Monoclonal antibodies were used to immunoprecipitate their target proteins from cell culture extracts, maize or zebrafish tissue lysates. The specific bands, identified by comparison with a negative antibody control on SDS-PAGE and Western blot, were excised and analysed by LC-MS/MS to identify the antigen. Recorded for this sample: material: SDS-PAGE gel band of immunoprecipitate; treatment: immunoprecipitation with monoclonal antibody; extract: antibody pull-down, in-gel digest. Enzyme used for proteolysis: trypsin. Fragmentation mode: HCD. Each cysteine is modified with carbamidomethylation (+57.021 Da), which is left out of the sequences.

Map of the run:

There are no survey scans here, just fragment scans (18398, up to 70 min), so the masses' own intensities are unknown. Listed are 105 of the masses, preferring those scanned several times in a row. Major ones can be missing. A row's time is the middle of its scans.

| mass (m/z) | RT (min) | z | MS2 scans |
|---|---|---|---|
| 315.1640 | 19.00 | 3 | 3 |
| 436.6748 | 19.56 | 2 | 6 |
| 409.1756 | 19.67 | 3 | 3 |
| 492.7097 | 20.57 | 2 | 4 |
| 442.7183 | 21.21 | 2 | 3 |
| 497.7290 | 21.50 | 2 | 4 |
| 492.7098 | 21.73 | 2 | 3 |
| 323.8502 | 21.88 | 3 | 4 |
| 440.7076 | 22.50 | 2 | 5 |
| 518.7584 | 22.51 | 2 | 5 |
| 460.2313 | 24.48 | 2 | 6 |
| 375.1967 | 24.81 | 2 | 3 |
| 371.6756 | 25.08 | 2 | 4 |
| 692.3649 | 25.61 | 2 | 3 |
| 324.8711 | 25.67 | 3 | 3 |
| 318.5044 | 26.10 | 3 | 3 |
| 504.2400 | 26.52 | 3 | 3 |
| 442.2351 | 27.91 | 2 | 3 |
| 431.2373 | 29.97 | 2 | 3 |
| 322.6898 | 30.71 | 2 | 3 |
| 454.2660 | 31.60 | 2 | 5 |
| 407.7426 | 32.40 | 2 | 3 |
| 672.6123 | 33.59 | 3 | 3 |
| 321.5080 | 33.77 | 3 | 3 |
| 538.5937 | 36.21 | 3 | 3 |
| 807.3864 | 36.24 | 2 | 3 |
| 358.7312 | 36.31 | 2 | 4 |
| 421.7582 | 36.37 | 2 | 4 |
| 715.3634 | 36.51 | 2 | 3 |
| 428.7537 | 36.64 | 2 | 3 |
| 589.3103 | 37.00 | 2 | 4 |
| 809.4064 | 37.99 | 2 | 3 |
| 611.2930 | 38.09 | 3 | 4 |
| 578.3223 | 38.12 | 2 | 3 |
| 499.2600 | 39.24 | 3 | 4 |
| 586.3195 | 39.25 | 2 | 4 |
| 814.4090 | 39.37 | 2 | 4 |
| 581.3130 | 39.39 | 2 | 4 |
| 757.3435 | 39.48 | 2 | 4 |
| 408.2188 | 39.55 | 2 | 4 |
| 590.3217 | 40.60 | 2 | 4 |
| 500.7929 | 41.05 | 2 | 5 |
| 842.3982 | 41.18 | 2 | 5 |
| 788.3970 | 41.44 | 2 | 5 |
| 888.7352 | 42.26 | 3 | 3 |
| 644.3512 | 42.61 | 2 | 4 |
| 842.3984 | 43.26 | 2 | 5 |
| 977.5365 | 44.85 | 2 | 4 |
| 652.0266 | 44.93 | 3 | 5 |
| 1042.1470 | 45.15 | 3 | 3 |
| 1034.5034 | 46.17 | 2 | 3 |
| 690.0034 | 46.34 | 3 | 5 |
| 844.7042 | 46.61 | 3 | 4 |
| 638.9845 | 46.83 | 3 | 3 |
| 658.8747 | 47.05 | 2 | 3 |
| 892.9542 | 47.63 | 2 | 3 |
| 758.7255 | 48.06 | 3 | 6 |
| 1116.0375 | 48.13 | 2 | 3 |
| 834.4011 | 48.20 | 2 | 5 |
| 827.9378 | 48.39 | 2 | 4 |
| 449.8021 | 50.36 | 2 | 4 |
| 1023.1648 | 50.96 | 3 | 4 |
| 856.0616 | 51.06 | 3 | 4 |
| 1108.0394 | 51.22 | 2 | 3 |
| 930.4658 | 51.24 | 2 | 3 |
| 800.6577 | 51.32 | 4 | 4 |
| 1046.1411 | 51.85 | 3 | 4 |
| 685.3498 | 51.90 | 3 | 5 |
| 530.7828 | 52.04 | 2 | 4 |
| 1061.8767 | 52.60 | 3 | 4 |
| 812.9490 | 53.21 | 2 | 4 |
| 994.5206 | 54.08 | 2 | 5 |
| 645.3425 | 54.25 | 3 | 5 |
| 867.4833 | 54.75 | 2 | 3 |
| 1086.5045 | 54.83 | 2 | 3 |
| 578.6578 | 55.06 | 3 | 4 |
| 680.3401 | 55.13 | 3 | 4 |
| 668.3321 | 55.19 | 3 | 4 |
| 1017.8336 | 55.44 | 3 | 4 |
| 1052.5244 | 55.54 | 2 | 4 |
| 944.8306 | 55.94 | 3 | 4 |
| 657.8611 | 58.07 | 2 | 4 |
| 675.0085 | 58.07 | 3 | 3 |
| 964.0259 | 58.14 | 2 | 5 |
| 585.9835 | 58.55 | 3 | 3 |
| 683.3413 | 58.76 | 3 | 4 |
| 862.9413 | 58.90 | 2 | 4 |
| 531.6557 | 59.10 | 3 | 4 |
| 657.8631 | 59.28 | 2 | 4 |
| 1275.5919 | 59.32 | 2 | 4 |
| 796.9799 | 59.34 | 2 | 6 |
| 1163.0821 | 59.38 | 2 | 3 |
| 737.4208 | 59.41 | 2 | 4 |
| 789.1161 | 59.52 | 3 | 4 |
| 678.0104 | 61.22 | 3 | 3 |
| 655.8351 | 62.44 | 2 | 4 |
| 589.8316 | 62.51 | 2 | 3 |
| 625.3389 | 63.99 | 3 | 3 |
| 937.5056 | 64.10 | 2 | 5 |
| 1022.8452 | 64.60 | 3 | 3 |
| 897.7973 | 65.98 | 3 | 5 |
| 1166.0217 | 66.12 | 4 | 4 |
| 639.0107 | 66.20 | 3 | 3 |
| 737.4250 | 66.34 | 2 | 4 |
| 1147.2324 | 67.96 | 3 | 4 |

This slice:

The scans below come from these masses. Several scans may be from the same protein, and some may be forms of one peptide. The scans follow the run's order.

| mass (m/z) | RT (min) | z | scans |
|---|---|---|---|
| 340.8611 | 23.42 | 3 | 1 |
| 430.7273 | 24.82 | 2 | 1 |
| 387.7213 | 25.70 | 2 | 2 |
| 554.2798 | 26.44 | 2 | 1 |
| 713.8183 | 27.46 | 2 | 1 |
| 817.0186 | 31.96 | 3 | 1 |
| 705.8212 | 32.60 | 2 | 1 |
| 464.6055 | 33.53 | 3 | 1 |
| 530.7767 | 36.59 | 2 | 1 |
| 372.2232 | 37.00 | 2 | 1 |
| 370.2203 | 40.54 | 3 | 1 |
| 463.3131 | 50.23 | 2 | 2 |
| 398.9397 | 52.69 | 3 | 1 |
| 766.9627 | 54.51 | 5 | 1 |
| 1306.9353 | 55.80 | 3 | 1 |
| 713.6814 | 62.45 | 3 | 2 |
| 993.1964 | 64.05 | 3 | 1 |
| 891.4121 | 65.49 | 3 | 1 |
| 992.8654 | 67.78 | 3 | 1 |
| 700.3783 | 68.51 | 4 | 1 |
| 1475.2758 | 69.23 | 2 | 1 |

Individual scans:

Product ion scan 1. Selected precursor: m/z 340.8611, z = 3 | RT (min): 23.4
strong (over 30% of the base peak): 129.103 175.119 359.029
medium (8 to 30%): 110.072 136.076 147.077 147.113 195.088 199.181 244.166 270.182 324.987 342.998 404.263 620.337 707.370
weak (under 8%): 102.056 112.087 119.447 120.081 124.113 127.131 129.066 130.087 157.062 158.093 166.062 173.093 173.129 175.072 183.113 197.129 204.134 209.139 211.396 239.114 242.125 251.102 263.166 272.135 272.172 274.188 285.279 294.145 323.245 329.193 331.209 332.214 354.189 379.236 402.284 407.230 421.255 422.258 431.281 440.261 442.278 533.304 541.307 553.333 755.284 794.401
Peak labels: 102.06 -> imm(E), 112.09 -> imm(R-NH3), 158.09 -> y1-NH3+, 175.12 -> y1+, 199.18 -> a2+, 354.19 -> y6++, 404.26 -> y3+, 533.30 -> y4+, 620.34 -> y5+, 707.37 -> y6+, 794.40 -> y7+
Interpretation: LLSSSETKR
Chance of being right: 99%
Source protein: Metastasis-associated protein MTA1 (MTA1, Q13330, Homo sapiens)

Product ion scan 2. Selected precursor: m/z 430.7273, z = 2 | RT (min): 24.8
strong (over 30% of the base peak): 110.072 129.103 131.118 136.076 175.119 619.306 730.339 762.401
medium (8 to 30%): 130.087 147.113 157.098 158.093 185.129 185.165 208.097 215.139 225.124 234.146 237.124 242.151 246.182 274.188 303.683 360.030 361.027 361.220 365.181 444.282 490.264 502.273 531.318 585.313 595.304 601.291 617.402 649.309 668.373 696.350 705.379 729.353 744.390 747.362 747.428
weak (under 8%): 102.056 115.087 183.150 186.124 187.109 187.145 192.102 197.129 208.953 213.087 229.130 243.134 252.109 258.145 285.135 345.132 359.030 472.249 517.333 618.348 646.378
Peak labels: 102.06 -> imm(E), 158.09 -> y1-NH3+, 175.12 -> y1+, 225.12 -> b2-NH3+, 237.12 -> y4-NH3++, 242.15 -> b2+, 274.19 -> y2+, 361.22 -> y3+, 365.18 -> y6-H2O++, 472.25 -> y4-H2O+, 490.26 -> y4+, 601.29 -> y5-H2O+, 619.31 -> y5+, 729.35 -> y6-H2O+, 730.34 -> y6-NH3+, 747.36 -> y6+
Interpretation: LQEESVR
Chance of being right: 99%
Source protein: Polypeptide N-acetylgalactosaminyltransferase 12 (GALNT12, Q8IXK2, Homo sapiens) (or a close relative)

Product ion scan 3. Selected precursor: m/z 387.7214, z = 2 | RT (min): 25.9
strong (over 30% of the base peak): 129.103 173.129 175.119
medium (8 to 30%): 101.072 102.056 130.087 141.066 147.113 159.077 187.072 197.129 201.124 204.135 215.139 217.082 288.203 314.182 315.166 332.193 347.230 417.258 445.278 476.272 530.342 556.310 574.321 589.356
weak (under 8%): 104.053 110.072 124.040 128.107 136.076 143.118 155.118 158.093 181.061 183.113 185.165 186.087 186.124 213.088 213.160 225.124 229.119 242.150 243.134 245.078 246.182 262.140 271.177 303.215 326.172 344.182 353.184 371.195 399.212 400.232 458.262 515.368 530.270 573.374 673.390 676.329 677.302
Peak labels: 101.07 -> imm(Q), 102.06 -> imm(E), 129.10 -> y1-H2O+, 130.09 -> y1-NH3+, 147.11 -> y1+, 173.13 -> a2+, 183.11 -> b2-H2O+, 186.12 -> y2-H2O+, 201.12 -> b2+, 204.14 -> y2+, 314.18 -> y3-H2O+, 315.17 -> y3-NH3+, 332.19 -> y3+, 353.18 -> internal ELQ-H2O, 371.20 -> internal ELQ, 445.28 -> y4+, 556.31 -> y5-H2O+, 574.32 -> y5+, 673.39 -> y6+
Interpretation: TVELQGK
Chance of being right: 99%
Source protein: Ras-related protein Rab-10 (RAB10, P61026, Homo sapiens)

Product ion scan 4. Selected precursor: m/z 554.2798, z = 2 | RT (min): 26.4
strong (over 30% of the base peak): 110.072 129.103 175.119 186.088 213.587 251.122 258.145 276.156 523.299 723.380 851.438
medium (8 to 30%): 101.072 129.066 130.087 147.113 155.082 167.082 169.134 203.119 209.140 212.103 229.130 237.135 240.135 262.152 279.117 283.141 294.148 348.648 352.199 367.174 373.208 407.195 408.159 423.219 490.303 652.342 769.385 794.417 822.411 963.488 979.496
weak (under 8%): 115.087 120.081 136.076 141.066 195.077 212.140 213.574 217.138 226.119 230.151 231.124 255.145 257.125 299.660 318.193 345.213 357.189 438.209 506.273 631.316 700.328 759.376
Peak labels: 101.07 -> a2+, 129.07 -> b2+, 175.12 -> y1+, 186.09 -> b3+, 229.13 -> a4+, 255.15 -> y2-NH3+, 257.13 -> b4+, 352.20 -> y3-NH3+, 367.17 -> b6-H2O+, 438.21 -> b7-H2O+, 506.27 -> y5-NH3+, 523.30 -> y5+, 652.34 -> y6+, 723.38 -> y7+, 794.42 -> y8+, 851.44 -> y9+, 979.50 -> y11+
Interpretation: GAGAGAAEPGPPR
Chance of being right: 99%
Source protein: Polypeptide N-acetylgalactosaminyltransferase 12 (GALNT12, Q8IXK2, Homo sapiens)

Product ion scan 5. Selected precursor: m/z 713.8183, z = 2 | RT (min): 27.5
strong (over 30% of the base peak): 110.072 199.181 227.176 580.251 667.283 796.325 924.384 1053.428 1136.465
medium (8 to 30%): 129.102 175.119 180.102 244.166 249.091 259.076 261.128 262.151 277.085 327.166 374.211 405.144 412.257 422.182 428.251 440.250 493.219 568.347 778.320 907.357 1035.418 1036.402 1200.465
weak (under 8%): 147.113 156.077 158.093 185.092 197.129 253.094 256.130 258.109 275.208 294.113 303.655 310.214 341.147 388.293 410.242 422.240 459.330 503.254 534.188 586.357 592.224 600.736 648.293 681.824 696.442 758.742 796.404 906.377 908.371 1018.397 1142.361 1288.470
Peak labels: 158.09 -> y1-NH3+, 175.12 -> y1+, 199.18 -> a2+, 227.18 -> b2+, 249.09 -> internal M[Oxidation]E-CO, 258.11 -> internal EQ, 259.08 -> internal M[Oxidation]E-H2O, 261.13 -> internal LM[Oxidation], 262.15 -> y2+, 277.09 -> internal M[Oxidation]E, 310.21 -> b3-CH4SO+, 374.21 -> b3+, 405.14 -> internal M[Oxidation]EQ, 422.18 -> y3+, 493.22 -> y4+, 503.25 -> b4+, 534.19 -> internal M[Oxidation]EQE, 580.25 -> y5+, 592.22 -> y10-NH3++, 600.74 -> y10++, 667.28 -> y6+, 681.82 -> p-CH4SO++, 778.32 -> y7-H2O+, 796.33 -> y7+, 906.38 -> y8-H2O+, 907.36 -> y8-NH3+, 924.38 -> y8+, 1035.42 -> y9-H2O+, 1036.40 -> y9-NH3+, 1053.43 -> y9+, 1136.47 -> y10-CH4SO+, 1200.47 -> y10+
Interpretation: LLM[Oxidation]EQESSACSR
Chance of being right: 99%
Source protein: Peroxisomal membrane protein 11B (PEX11B, O96011, Homo sapiens)

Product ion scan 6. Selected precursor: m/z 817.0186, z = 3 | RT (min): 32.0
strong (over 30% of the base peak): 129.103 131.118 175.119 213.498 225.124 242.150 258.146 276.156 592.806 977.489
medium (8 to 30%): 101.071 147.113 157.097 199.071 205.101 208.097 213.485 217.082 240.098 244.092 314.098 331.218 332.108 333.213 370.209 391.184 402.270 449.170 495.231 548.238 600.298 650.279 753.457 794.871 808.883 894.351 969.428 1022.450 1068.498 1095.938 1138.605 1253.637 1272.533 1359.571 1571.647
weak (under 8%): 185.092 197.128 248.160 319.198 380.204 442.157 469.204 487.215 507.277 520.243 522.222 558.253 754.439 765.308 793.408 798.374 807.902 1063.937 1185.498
Peak labels: 101.07 -> imm(Q), 129.10 -> y1-H2O+, 147.11 -> y1+, 225.12 -> b2-NH3+, 242.15 -> b2+, 258.15 -> y2-H2O+, 276.16 -> y2+, 314.10 -> internal DSE-H2O, 332.11 -> internal DSE, 370.21 -> b3+, 391.18 -> y3+, 522.22 -> y4+, 650.28 -> y5+, 765.31 -> y6+, 894.35 -> y7+, 1022.45 -> y8+, 1095.94 -> y18-NH3++, 1185.50 -> y9+, 1272.53 -> y10+, 1359.57 -> y11+, 1571.65 -> y13-CH4SO+
Interpretation: LQQDSEIM[Oxidation]ESSYKEDQMDEK
Chance of being right: 99%
Source protein: GPI-anchor transamidase (PIGK, Q92643, Homo sapiens)

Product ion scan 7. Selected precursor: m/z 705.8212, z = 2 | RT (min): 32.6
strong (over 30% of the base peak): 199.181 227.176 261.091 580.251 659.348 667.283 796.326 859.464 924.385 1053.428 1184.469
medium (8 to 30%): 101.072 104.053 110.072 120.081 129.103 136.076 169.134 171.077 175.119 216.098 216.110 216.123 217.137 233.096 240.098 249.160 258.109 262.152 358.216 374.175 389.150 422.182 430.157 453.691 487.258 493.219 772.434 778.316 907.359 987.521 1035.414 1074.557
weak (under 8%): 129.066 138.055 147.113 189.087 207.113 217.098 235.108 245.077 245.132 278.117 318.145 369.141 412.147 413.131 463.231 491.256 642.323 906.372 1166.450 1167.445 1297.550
Relative to scan 5, this peptide measures about 15.99 Da lighter. Recurring here: scan 5's y2+, y3+, y4+, y5+, y6+, y7+, y8+ and y9+. Moved by the same mass: that scan's b3+ to 358.22, b4+ to 487.26, y10+ to 1184.47.
Peak labels: 101.07 -> imm(Q), 104.05 -> imm(M), 175.12 -> y1+, 199.18 -> a2+, 217.14 -> internal LM-CO, 227.18 -> b2+, 233.10 -> internal ME-CO, 240.10 -> internal EQ-H2O, 245.13 -> internal LM, 258.11 -> internal EQ, 261.09 -> internal ME, 262.15 -> y2+, 358.22 -> b3+, 374.18 -> internal LME, 389.15 -> internal MEQ, 422.18 -> y3+, 453.69 -> y8-H2O++, 487.26 -> b4+, 493.22 -> y4+, 580.25 -> y5+, 667.28 -> y6+, 778.32 -> y7-H2O+, 796.33 -> y7+, 906.37 -> y8-H2O+, 907.36 -> y8-NH3+, 924.39 -> y8+, 1035.41 -> y9-H2O+, 1053.43 -> y9+, 1166.45 -> y10-H2O+, 1167.45 -> y10-NH3+, 1184.47 -> y10+, 1297.55 -> y11+
Interpretation: LLMEQESSACSR
Chance of being right: 99%
Source protein: Peroxisomal membrane protein 11B (PEX11B, O96011, Homo sapiens)

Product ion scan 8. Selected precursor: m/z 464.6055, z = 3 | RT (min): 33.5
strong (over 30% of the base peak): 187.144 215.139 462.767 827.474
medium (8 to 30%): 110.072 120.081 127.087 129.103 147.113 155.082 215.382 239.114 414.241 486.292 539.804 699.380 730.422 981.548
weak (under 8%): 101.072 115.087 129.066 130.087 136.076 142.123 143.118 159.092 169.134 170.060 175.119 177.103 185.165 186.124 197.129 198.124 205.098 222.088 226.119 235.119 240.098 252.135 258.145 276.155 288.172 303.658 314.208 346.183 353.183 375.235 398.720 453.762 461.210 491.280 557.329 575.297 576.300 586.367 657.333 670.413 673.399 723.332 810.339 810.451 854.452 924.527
Peak labels: 127.09 -> internal PG-CO, 129.10 -> y1-H2O+, 130.09 -> y1-NH3+, 147.11 -> y1+, 155.08 -> internal PG, 187.14 -> a2+, 197.13 -> b2-H2O+, 215.14 -> b2+, 252.14 -> internal PGP, 314.21 -> b3+, 414.24 -> y8++, 453.76 -> y9-H2O++, 462.77 -> y9++, 491.28 -> y10++, 539.80 -> y11++, 586.37 -> y5+, 673.40 -> y6+, 730.42 -> y7+, 810.45 -> y8-NH3+, 827.47 -> y8+, 924.53 -> y9+, 981.55 -> y10+
Interpretation: TLVPGPPGSSRPVK
Chance of being right: 99%
Source protein: Peptidyl-prolyl cis-trans isomerase FKBP8 (FKBP8, Q14318, Homo sapiens)

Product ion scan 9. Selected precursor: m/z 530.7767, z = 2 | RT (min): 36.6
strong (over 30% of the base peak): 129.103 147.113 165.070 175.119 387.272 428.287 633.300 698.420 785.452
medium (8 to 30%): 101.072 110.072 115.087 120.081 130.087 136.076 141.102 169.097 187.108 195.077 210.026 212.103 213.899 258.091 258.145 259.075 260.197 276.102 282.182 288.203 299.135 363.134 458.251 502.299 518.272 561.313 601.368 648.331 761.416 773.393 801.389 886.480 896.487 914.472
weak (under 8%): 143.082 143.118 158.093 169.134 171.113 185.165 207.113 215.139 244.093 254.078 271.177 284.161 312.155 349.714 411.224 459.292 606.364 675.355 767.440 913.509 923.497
Peak labels: 101.07 -> imm(Q), 158.09 -> y1-NH3+, 175.12 -> y1+, 212.10 -> b2-CH4SO+, 258.09 -> b2-H2O+, 259.08 -> b2-NH3+, 271.18 -> y2-NH3+, 276.10 -> b2+, 284.16 -> internal SPV, 288.20 -> y2+, 299.14 -> b3-CH4SO+, 312.16 -> internal PVD, 349.71 -> y6++, 363.13 -> b3+, 387.27 -> y3+, 411.22 -> internal PVDV, 502.30 -> y4+, 601.37 -> y5+, 698.42 -> y6+, 767.44 -> y7-H2O+, 785.45 -> y7+, 896.49 -> y8-NH3+, 913.51 -> y8+
Interpretation: M[Oxidation]QSPVDVIR
Chance of being right: 99%
Source protein: Polypeptide N-acetylgalactosaminyltransferase 12 (GALNT12, Q8IXK2, Homo sapiens)
Apparently also in the isolation window: DVFRDPALK (2+, m/z 530.79): 147.11 -> y1+, 260.20 -> y2+, 428.29 -> y4+, 518.27 -> b4+, 633.30 -> b5+, 801.39 -> b7+, 914.47 -> b8+

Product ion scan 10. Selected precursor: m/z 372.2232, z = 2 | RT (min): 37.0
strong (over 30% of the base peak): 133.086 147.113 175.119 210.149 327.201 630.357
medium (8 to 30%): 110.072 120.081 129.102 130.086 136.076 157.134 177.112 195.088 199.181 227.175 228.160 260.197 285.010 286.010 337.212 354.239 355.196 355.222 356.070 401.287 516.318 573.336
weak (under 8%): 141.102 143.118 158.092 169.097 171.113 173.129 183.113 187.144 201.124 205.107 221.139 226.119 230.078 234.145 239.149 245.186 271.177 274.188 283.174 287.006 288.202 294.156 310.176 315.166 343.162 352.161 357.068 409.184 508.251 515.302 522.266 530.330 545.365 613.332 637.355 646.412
Peak labels: 143.12 -> a2+, 158.09 -> y1-NH3+, 171.11 -> b2+, 175.12 -> y1+, 230.08 -> internal GGD, 271.18 -> y2-NH3+, 288.20 -> y2+, 315.17 -> a4+, 343.16 -> b4+, 401.29 -> y3+, 516.32 -> y4+, 573.34 -> y5+, 613.33 -> y6-NH3+, 630.36 -> y6+
Interpretation: LGGDLLR
Chance of being right: 99%
Source protein: Integrin beta-2 (ITGB2, P05107, Homo sapiens)

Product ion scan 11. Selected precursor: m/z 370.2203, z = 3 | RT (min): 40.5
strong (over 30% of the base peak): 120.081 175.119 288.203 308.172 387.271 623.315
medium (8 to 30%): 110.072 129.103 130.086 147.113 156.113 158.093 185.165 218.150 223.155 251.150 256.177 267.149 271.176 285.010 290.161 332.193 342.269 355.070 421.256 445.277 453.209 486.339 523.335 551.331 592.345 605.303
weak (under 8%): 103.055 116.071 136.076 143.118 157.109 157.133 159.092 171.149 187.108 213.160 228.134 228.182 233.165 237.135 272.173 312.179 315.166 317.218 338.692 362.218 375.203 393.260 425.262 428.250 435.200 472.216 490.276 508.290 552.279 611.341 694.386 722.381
Peak labels: 110.07 -> imm(H), 143.12 -> a2+, 157.11 -> y1-H2O+, 158.09 -> y1-NH3+, 175.12 -> y1+, 185.17 -> internal VL-CO, 213.16 -> internal VL, 223.16 -> internal HL-CO, 237.14 -> internal VH, 251.15 -> internal HL, 271.18 -> y2-NH3+, 288.20 -> y2+, 290.16 -> b3-H2O+, 308.17 -> b3+, 387.27 -> y3+, 393.26 -> a4+, 421.26 -> b4+, 453.21 -> internal HLSD, 486.34 -> y4+, 490.28 -> b5-H2O+, 508.29 -> b5+, 605.30 -> b6-H2O+, 623.32 -> b6+, 694.39 -> a7+, 722.38 -> b7+
Interpretation: AVHLSDVVLR
Chance of being right: 99%
Source protein: Peroxisomal membrane protein 11B (PEX11B, O96011, Homo sapiens)

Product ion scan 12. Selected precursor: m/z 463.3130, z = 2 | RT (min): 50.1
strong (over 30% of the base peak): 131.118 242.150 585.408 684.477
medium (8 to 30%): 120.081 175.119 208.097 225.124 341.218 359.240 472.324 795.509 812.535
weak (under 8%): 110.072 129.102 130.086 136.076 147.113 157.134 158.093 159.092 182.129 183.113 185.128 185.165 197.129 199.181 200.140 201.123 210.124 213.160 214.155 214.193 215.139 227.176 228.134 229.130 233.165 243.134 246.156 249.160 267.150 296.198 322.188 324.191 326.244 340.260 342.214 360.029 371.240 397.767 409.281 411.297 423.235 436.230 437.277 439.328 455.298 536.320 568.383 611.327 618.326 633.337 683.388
Peak labels: 157.13 -> internal LA-CO, 158.09 -> y1-NH3+, 175.12 -> y1+, 185.13 -> internal LA, 185.17 -> internal VL-CO, 199.18 -> internal LL-CO, 200.14 -> internal QV-CO, 213.16 -> internal VL, 214.16 -> a2+, 225.12 -> b2-NH3+, 227.18 -> internal LL, 228.13 -> internal QV, 229.13 -> y2-NH3+, 242.15 -> b2+, 246.16 -> y2+, 324.19 -> b3-NH3+, 326.24 -> internal VLL, 340.26 -> internal LLL, 341.22 -> b3+, 342.21 -> y3-NH3+, 359.24 -> y3+, 411.30 -> internal LLLA, 437.28 -> b4-NH3+, 439.33 -> internal VLLL, 455.30 -> y4-NH3+, 472.32 -> y4+, 568.38 -> y5-NH3+, 585.41 -> y5+, 684.48 -> y6+, 795.51 -> y7-NH3+, 812.54 -> y7+
Interpretation: LQVLLLAR
Chance of being right: 99%
Source protein: Peroxisomal membrane protein 11B (PEX11B, O96011, Homo sapiens)

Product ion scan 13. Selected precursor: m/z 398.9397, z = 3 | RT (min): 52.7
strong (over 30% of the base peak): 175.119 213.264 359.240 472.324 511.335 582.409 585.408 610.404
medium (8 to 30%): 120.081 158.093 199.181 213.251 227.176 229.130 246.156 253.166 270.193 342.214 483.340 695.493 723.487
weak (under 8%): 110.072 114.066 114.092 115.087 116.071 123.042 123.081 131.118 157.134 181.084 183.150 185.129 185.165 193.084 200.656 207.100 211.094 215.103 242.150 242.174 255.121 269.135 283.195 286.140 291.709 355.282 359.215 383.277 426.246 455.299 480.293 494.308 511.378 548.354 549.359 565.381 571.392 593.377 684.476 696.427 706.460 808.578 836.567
Compared with scan 12, the neutral mass is about 269.19 Da heavier. Recurring here: that scan's y1+, y2+, y3+, y4+, y5+ and y6+. Shifted by that mass: that scan's b2+ to 511.34 (b4+ here), b3+ to 610.40 (b5+ here).
Peak labels: 157.13 -> internal LA-CO, 158.09 -> y1-NH3+, 175.12 -> y1+, 185.13 -> internal LA, 199.18 -> internal LL-CO, 227.18 -> internal LL, 229.13 -> y2-NH3+, 242.15 -> internal LQ, 246.16 -> y2+, 253.17 -> b2-NH3+, 270.19 -> b2+, 342.21 -> y3-NH3+, 355.28 -> a3+, 359.24 -> y3+, 383.28 -> b3+, 455.30 -> y4-NH3+, 472.32 -> y4+, 483.34 -> a4+, 494.31 -> b4-NH3+, 511.34 -> b4+, 582.41 -> a5+, 585.41 -> y5+, 593.38 -> b5-NH3+, 610.40 -> b5+, 684.48 -> y6+, 695.49 -> a6+, 706.46 -> b6-NH3+, 723.49 -> b6+, 808.58 -> a7+, 836.57 -> b7+
Interpretation: LRLQVLLLAR
Chance of being right: 99%
Source protein: Peroxisomal membrane protein 11B (PEX11B, O96011, Homo sapiens)

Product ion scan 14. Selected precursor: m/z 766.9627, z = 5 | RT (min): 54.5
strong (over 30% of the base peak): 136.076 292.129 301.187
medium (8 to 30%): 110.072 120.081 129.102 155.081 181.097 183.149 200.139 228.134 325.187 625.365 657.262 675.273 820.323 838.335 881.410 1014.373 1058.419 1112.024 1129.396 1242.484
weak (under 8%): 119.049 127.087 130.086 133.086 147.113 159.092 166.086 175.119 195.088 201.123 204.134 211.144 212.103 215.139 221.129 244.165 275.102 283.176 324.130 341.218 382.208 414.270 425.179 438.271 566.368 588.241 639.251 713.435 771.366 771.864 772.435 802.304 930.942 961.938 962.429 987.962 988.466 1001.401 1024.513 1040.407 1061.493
Peak labels: 110.07 -> imm(H), 120.08 -> imm(F), 127.09 -> internal GP-CO, 129.10 -> y1-H2O+, 130.09 -> y1-NH3+, 136.08 -> imm(Y), 147.11 -> y1+, 155.08 -> internal GP, 183.15 -> internal PL-CO, 195.09 -> b2+, 200.14 -> internal LN-CO, 204.13 -> y2+, 211.14 -> internal PL, 212.10 -> internal PN, 215.14 -> internal LT, 228.13 -> internal LN, 283.18 -> y3-H2O+, 301.19 -> y3+, 324.13 -> b3+, 325.19 -> internal PLN, 341.22 -> internal LNL, 382.21 -> internal GPLN, 414.27 -> y4+, 425.18 -> b4+, 438.27 -> internal PLNL, 588.24 -> b5+, 625.37 -> y6+, 657.26 -> b6-H2O+, 675.27 -> b6+, 771.37 -> y13++, 771.86 -> y13++ isotope, 772.44 -> y7+, 820.32 -> b7-H2O+, 838.34 -> b7+, 881.41 -> y15++, 930.94 -> y16++, 987.96 -> y17++, 988.47 -> y17++ isotope, 1001.40 -> b8+, 1024.51 -> y9+, 1040.41 -> b9-H2O+, 1058.42 -> b9+, 1061.49 -> y18++, 1112.02 -> y19++
Interpretation: GHETYSYYGPLNLLTFNVGYHNEHHDFPNIPGK
Chance of being right: 99%
Source protein: Sphingolipid delta(4)-desaturase DES1 (DEGS1, O15121, Homo sapiens)

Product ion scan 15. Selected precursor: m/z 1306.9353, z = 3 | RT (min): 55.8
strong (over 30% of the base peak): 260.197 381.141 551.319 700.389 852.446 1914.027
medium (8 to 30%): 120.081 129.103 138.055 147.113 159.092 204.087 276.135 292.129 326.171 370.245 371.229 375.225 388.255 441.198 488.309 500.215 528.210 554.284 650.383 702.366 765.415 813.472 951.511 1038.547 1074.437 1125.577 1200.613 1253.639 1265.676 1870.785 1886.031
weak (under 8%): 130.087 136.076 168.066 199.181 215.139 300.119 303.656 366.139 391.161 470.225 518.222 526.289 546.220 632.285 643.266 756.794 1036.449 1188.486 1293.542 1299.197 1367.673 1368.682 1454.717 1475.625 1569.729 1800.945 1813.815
Peak labels: 120.08 -> imm(F), 129.10 -> y1-H2O+, 130.09 -> y1-NH3+, 136.08 -> imm(Y), 147.11 -> y1+, 260.20 -> y2+, 276.14 -> internal FQ, 292.13 -> internal YQ, 300.12 -> internal PSD, 370.25 -> y3-H2O+, 371.23 -> y3-NH3+, 381.14 -> b4-H2O+, 388.26 -> y3+, 391.16 -> internal FQD, 518.22 -> a5+, 528.21 -> b5-H2O+, 546.22 -> b5+, 551.32 -> y4+, 554.28 -> y10-H2O++, 643.27 -> b6+, 650.38 -> y5+, 765.42 -> y6+, 852.45 -> y7+, 951.51 -> y8+, 1038.55 -> y9+, 1074.44 -> b11+, 1125.58 -> y10+, 1188.49 -> b12+, 1253.64 -> y11+, 1367.67 -> y12+, 1368.68 -> y12+ isotope, 1454.72 -> y13+, 1475.63 -> b15+, 1813.82 -> b18-NH3+
Interpretation: EPN[Deamidated]GFPSDASANSSLLLEFQDENSNQSSVSDVYQLK selected as M+1
Chance of being right: 90%
Source protein: B-cell CLL/lymphoma 7 protein family member B (BCL7B, Q9BQE9, Homo sapiens)

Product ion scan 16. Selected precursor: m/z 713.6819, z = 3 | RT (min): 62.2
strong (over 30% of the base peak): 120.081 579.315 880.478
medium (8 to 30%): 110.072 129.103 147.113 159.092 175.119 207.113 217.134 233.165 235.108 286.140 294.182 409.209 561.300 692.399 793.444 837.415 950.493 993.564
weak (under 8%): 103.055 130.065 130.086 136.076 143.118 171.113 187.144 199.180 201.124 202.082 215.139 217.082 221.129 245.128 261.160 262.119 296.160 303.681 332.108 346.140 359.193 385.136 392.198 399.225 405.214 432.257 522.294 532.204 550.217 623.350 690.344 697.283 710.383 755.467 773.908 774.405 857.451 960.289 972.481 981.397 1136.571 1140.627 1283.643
Peak labels: 120.08 -> imm(F), 129.10 -> y1-H2O+, 130.09 -> y1-NH3+, 143.12 -> internal IG-CO, 147.11 -> y1+, 171.11 -> internal IG, 187.14 -> internal TI-CO, 201.12 -> internal IS, 202.08 -> internal NS, 207.11 -> a2+, 215.14 -> internal TI, 217.08 -> internal SE, 233.17 -> internal FI-CO, 235.11 -> b2+, 261.16 -> internal FI, 262.12 -> internal FN, 286.14 -> internal GID, 294.18 -> y2+, 332.11 -> internal SED, 346.14 -> b3-H2O+, 359.19 -> internal STIG, 399.23 -> internal IGID, 409.21 -> y3+, 522.29 -> y4+, 532.20 -> b5-H2O+, 550.22 -> b5+, 561.30 -> y5-H2O+, 579.32 -> y5+, 692.40 -> y6+, 697.28 -> b6+, 793.44 -> y7+, 880.48 -> y8+, 981.40 -> b9-H2O+, 993.56 -> y9+, 1140.63 -> y10+
Interpretation: FSEDAFNSTFISTIGIDFK
Chance of being right: 99%
Source protein: Ras-related protein Rab-8A (RAB8A, P61006, Homo sapiens)

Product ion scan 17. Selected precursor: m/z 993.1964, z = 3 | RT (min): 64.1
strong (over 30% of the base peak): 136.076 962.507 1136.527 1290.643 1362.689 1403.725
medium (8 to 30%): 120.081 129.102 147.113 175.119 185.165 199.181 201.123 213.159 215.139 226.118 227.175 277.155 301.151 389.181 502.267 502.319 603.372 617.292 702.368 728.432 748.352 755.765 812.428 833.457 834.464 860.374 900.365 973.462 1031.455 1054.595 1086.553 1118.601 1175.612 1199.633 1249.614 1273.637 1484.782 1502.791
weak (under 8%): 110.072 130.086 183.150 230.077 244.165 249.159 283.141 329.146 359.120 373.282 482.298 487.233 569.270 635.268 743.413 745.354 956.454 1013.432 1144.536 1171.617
Peak labels: 129.10 -> y1-H2O+, 130.09 -> y1-NH3+, 136.08 -> imm(Y), 147.11 -> y1+, 185.17 -> internal IV-CO, 199.18 -> a2+, 213.16 -> internal IV, 226.12 -> internal PQ, 227.18 -> b2+, 230.08 -> internal N[Deamidated]GG, 249.16 -> internal YL-CO, 277.16 -> internal YL, 329.15 -> internal N[Deamidated]GGV, 359.12 -> internal DQD, 373.28 -> y3+, 389.18 -> internal PQY, 502.27 -> internal LPQY, 502.32 -> y4+, 603.37 -> y5+, 617.29 -> internal PQYLD, 702.37 -> y13++, 728.43 -> b6+, 745.35 -> internal PQYLDQ, 833.46 -> y7+, 834.46 -> y7+ isotope, 962.51 -> y8+, 1086.55 -> b9+, 1118.60 -> y10+, 1175.61 -> y11+, 1199.63 -> b10+, 1273.64 -> y12-NH3+, 1290.64 -> y12+, 1362.69 -> b11+, 1403.73 -> y13+, 1484.78 -> y14-H2O+, 1502.79 -> y14+
Interpretation: LLPQYLDQDLYIVIN[Deamidated]GGVEETTELLK
Chance of being right: 99%
Source protein: Aldehyde dehydrogenase family 3 member A2 (ALDH3A2, P51648, Homo sapiens)

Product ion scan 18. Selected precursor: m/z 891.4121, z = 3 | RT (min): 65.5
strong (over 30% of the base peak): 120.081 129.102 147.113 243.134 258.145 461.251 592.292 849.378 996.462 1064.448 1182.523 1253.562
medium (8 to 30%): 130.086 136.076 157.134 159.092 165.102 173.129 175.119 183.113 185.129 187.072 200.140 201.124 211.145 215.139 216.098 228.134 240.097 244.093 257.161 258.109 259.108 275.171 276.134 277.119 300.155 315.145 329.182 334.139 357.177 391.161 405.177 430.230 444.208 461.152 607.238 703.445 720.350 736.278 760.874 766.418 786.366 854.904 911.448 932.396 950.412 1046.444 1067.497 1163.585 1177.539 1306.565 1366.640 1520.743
Peak labels: 120.08 -> imm(F), 129.10 -> y1-H2O+, 130.09 -> y1-NH3+, 147.11 -> y1+, 157.13 -> internal LA-CO, 159.09 -> imm(W), 185.13 -> internal LA, 187.07 -> internal AD, 200.14 -> internal NI-CO, 215.14 -> internal IT, 216.10 -> internal TN, 228.13 -> internal NI, 240.10 -> internal EQ-H2O, 243.13 -> internal EI, 244.09 -> internal QD, 257.16 -> y2-H2O+, 258.11 -> internal EQ, 258.15 -> y2-NH3+, 259.11 -> b2-NH3+, 275.17 -> y2+, 276.13 -> b2+, 277.12 -> internal FE, 300.16 -> internal LAD, 315.15 -> internal WQ, 329.18 -> internal ITN, 334.14 -> internal DAF, 357.18 -> internal NIE, 391.16 -> b3+, 405.18 -> internal FEQ, 461.15 -> internal DSEE, 461.25 -> y3+, 592.29 -> y4+, 607.24 -> b5+, 720.35 -> y5+, 736.28 -> b6+, 932.40 -> b8-H2O+, 950.41 -> b8+, 996.46 -> y7+, 1046.44 -> b9-H2O+, 1064.45 -> b9+, 1067.50 -> y8+, 1177.54 -> b10+, 1182.52 -> y9+, 1253.56 -> y10+, 1366.64 -> y11+
Interpretation: FQDSEEITNIELADAFEQMWQK
Chance of being right: 99%
Source protein: GPI-anchor transamidase (PIGK, Q92643, Homo sapiens)

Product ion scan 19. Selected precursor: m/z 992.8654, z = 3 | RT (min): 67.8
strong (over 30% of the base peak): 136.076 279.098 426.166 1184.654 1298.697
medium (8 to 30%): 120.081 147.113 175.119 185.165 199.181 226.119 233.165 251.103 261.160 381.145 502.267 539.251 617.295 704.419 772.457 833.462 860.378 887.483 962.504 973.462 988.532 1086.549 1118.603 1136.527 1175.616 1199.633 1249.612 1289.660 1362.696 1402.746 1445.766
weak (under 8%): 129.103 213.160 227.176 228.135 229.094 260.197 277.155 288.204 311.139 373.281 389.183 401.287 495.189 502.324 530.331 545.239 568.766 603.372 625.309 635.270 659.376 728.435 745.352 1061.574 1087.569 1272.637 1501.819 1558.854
Against scan 17, the neutral mass is about 0.99 Da lighter. The peaks in common include scan 17's y1+, y3+, y4+, y5+, y7+, y8+, y10+ and y11+. Shifted by that mass: that scan's y12+ to 1289.66, y13+ to 1402.75, y14+ to 1501.82.
Peak labels: 129.10 -> y1-H2O+, 136.08 -> imm(Y), 147.11 -> y1+, 199.18 -> a2+, 227.18 -> b2+, 229.09 -> internal NGG, 260.20 -> y2+, 373.28 -> y3+, 389.18 -> internal PQY, 502.27 -> internal LPQY, 502.32 -> y4+, 603.37 -> y5+, 617.30 -> internal PQYLD, 704.42 -> y6+, 728.44 -> b6+, 745.35 -> internal PQYLDQ, 833.46 -> y7+, 962.50 -> y8+, 1061.57 -> y9+, 1086.55 -> b9+, 1118.60 -> y10+, 1175.62 -> y11+, 1199.63 -> b10+, 1272.64 -> y12-NH3+, 1289.66 -> y12+, 1362.70 -> b11+, 1402.75 -> y13+, 1501.82 -> y14+
Interpretation: LLPQYLDQDLYIVINGGVEETTELLK
Chance of being right: 99%
Source protein: Aldehyde dehydrogenase family 3 member A2 (ALDH3A2, P51648, Homo sapiens)
Apparently also in the isolation window: DYFLFNPVTDIEEIIR (2+, m/z 992.51): 175.12 -> y1+, 279.10 -> b2+, 288.20 -> y2+, 401.29 -> y3+, 426.17 -> b3+, 530.33 -> y4+, 539.25 -> b4+, 659.38 -> y5+, 772.46 -> y6+, 887.48 -> y7+, 988.53 -> y8+, 1184.65 -> y10+, 1298.70 -> y11+, 1445.77 -> y12+, 1558.85 -> y13+

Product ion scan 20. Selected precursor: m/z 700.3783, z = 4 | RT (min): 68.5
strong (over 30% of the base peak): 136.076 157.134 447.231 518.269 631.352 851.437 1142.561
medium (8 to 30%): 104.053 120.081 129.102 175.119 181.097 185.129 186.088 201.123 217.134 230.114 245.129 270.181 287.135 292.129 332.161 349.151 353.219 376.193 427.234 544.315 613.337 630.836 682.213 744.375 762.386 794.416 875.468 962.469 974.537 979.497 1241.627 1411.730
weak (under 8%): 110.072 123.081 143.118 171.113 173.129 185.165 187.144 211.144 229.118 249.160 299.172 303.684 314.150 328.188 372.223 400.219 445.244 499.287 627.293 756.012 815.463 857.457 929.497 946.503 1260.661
Peak labels: 104.05 -> imm(M), 120.08 -> imm(F), 136.08 -> imm(Y), 143.12 -> internal GL-CO, 157.13 -> a2+, 171.11 -> internal GL, 173.13 -> internal SL-CO, 175.12 -> y1+, 185.13 -> b2+, 186.09 -> internal QG, 201.12 -> internal SL, 211.14 -> internal LP, 217.13 -> internal PF-CO, 230.11 -> internal TQ, 245.13 -> internal PF, 270.18 -> internal GLV, 287.14 -> internal TQG, 292.13 -> internal YQ, 299.17 -> internal QGL, 314.15 -> internal PFS-H2O, 332.16 -> internal PFS, 349.15 -> internal YQG, 376.19 -> y3+, 400.22 -> internal TQGL, 445.24 -> internal LPFS, 447.23 -> y4+, 518.27 -> y5+, 544.32 -> internal PFSLV, 613.34 -> y6-H2O+, 631.35 -> y6+, 794.42 -> y7+, 815.46 -> b8+, 851.44 -> y8+, 946.50 -> b9+, 962.47 -> y9-NH3+, 979.50 -> y9+, 1142.56 -> y10+, 1241.63 -> y11+, 1411.73 -> y13+
Interpretation: ALPFSLVSMLVTQGLVYQGYLAANSR
Chance of being right: 99%
Source protein: OCIA domain-containing protein 2 (OCIAD2, Q56VL3, Homo sapiens)

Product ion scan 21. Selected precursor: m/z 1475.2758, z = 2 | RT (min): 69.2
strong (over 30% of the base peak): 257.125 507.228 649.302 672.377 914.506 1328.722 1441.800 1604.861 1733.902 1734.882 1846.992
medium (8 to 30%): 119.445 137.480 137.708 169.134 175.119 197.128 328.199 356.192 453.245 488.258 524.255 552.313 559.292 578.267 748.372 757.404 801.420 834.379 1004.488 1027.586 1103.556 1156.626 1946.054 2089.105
Peak labels: 169.13 -> internal PV-CO, 175.12 -> y1+, 197.13 -> internal PV, 257.13 -> internal NAA, 328.20 -> a5+, 356.19 -> b5+, 453.25 -> b6+, 488.26 -> y5+, 507.23 -> internal PVYM[Oxidation], 552.31 -> b7+, 559.29 -> y6+, 578.27 -> internal PVYM[Oxidation]A, 649.30 -> internal PVYM[Oxidation]AA, 672.38 -> y7+, 801.42 -> y8+, 914.51 -> y9+, 1004.49 -> b11+, 1027.59 -> y10+, 1103.56 -> b12+, 1156.63 -> y11+, 1328.72 -> y13+, 1441.80 -> y14+, 1604.86 -> y15+, 1733.90 -> y16+, 1846.99 -> y17+, 1946.05 -> y18+
Interpretation: VGAGAPVYM[Oxidation]AAVLEYLTAEILELAGNAAR
Chance of being right: 99%
Source protein: Histone H2A type 2-A (H2AC18, Q6FI13, Homo sapiens) (or a close relative)

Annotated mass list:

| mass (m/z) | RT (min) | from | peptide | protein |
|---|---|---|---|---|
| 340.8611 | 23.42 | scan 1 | LLSSSETKR | MTA1 |
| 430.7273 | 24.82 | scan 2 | LQEESVR | GALNT12 (or a close relative) |
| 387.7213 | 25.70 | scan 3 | TVELQGK | RAB10 |
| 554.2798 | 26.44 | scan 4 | GAGAGAAEPGPPR | GALNT12 |
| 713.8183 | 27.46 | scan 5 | LLM[Oxidation]EQESSACSR | PEX11B |
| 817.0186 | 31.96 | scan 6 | LQQDSEIM[Oxidation]ESSYKEDQMDEK | PIGK |
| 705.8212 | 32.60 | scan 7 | LLMEQESSACSR | PEX11B |
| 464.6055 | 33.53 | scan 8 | TLVPGPPGSSRPVK | FKBP8 |
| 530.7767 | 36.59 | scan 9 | M[Oxidation]QSPVDVIR | GALNT12 |
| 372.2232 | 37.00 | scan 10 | LGGDLLR | ITGB2 |
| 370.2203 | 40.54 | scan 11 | AVHLSDVVLR | PEX11B |
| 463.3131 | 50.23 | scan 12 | LQVLLLAR | PEX11B |
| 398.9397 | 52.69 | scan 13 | LRLQVLLLAR | PEX11B |
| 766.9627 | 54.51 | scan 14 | GHETYSYYGPLNLLTFNVGYHNEHHDFPNIPGK | DEGS1 |
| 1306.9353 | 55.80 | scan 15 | EPN[Deamidated]GFPSDASANSSLLLEFQDENSNQSSVSDVYQLK selected as M+1 | BCL7B |
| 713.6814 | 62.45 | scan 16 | FSEDAFNSTFISTIGIDFK | RAB8A |
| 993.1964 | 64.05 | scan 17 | LLPQYLDQDLYIVIN[Deamidated]GGVEETTELLK | ALDH3A2 |
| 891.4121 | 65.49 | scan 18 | FQDSEEITNIELADAFEQMWQK | PIGK |
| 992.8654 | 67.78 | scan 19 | LLPQYLDQDLYIVINGGVEETTELLK | ALDH3A2 |
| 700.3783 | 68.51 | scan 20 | ALPFSLVSMLVTQGLVYQGYLAANSR | OCIAD2 |
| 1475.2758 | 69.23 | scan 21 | VGAGAPVYM[Oxidation]AAVLEYLTAEILELAGNAAR | H2AC18 (or a close relative) |

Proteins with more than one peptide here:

- Scans 2, 4 and 9: 3 peptides of Polypeptide N-acetylgalactosaminyltransferase 12 (GALNT12, Q8IXK2, Homo sapiens). These scans cover residues 42-54, 93-99 and 298-306 of its 581 residues. 1 of the peptides could also come from a close relative.
- Scans 5, 7, 11, 12 and 13: 4 peptides of Peroxisomal membrane protein 11B (PEX11B, O96011, Homo sapiens). These scans cover residues 74-83, 144-155 and 190-199 of its 259 residues.
- Scans 6 and 18: 2 peptides of GPI-anchor transamidase (PIGK, Q92643, Homo sapiens). These scans cover residues 172-193 and 319-338 of its 395 residues.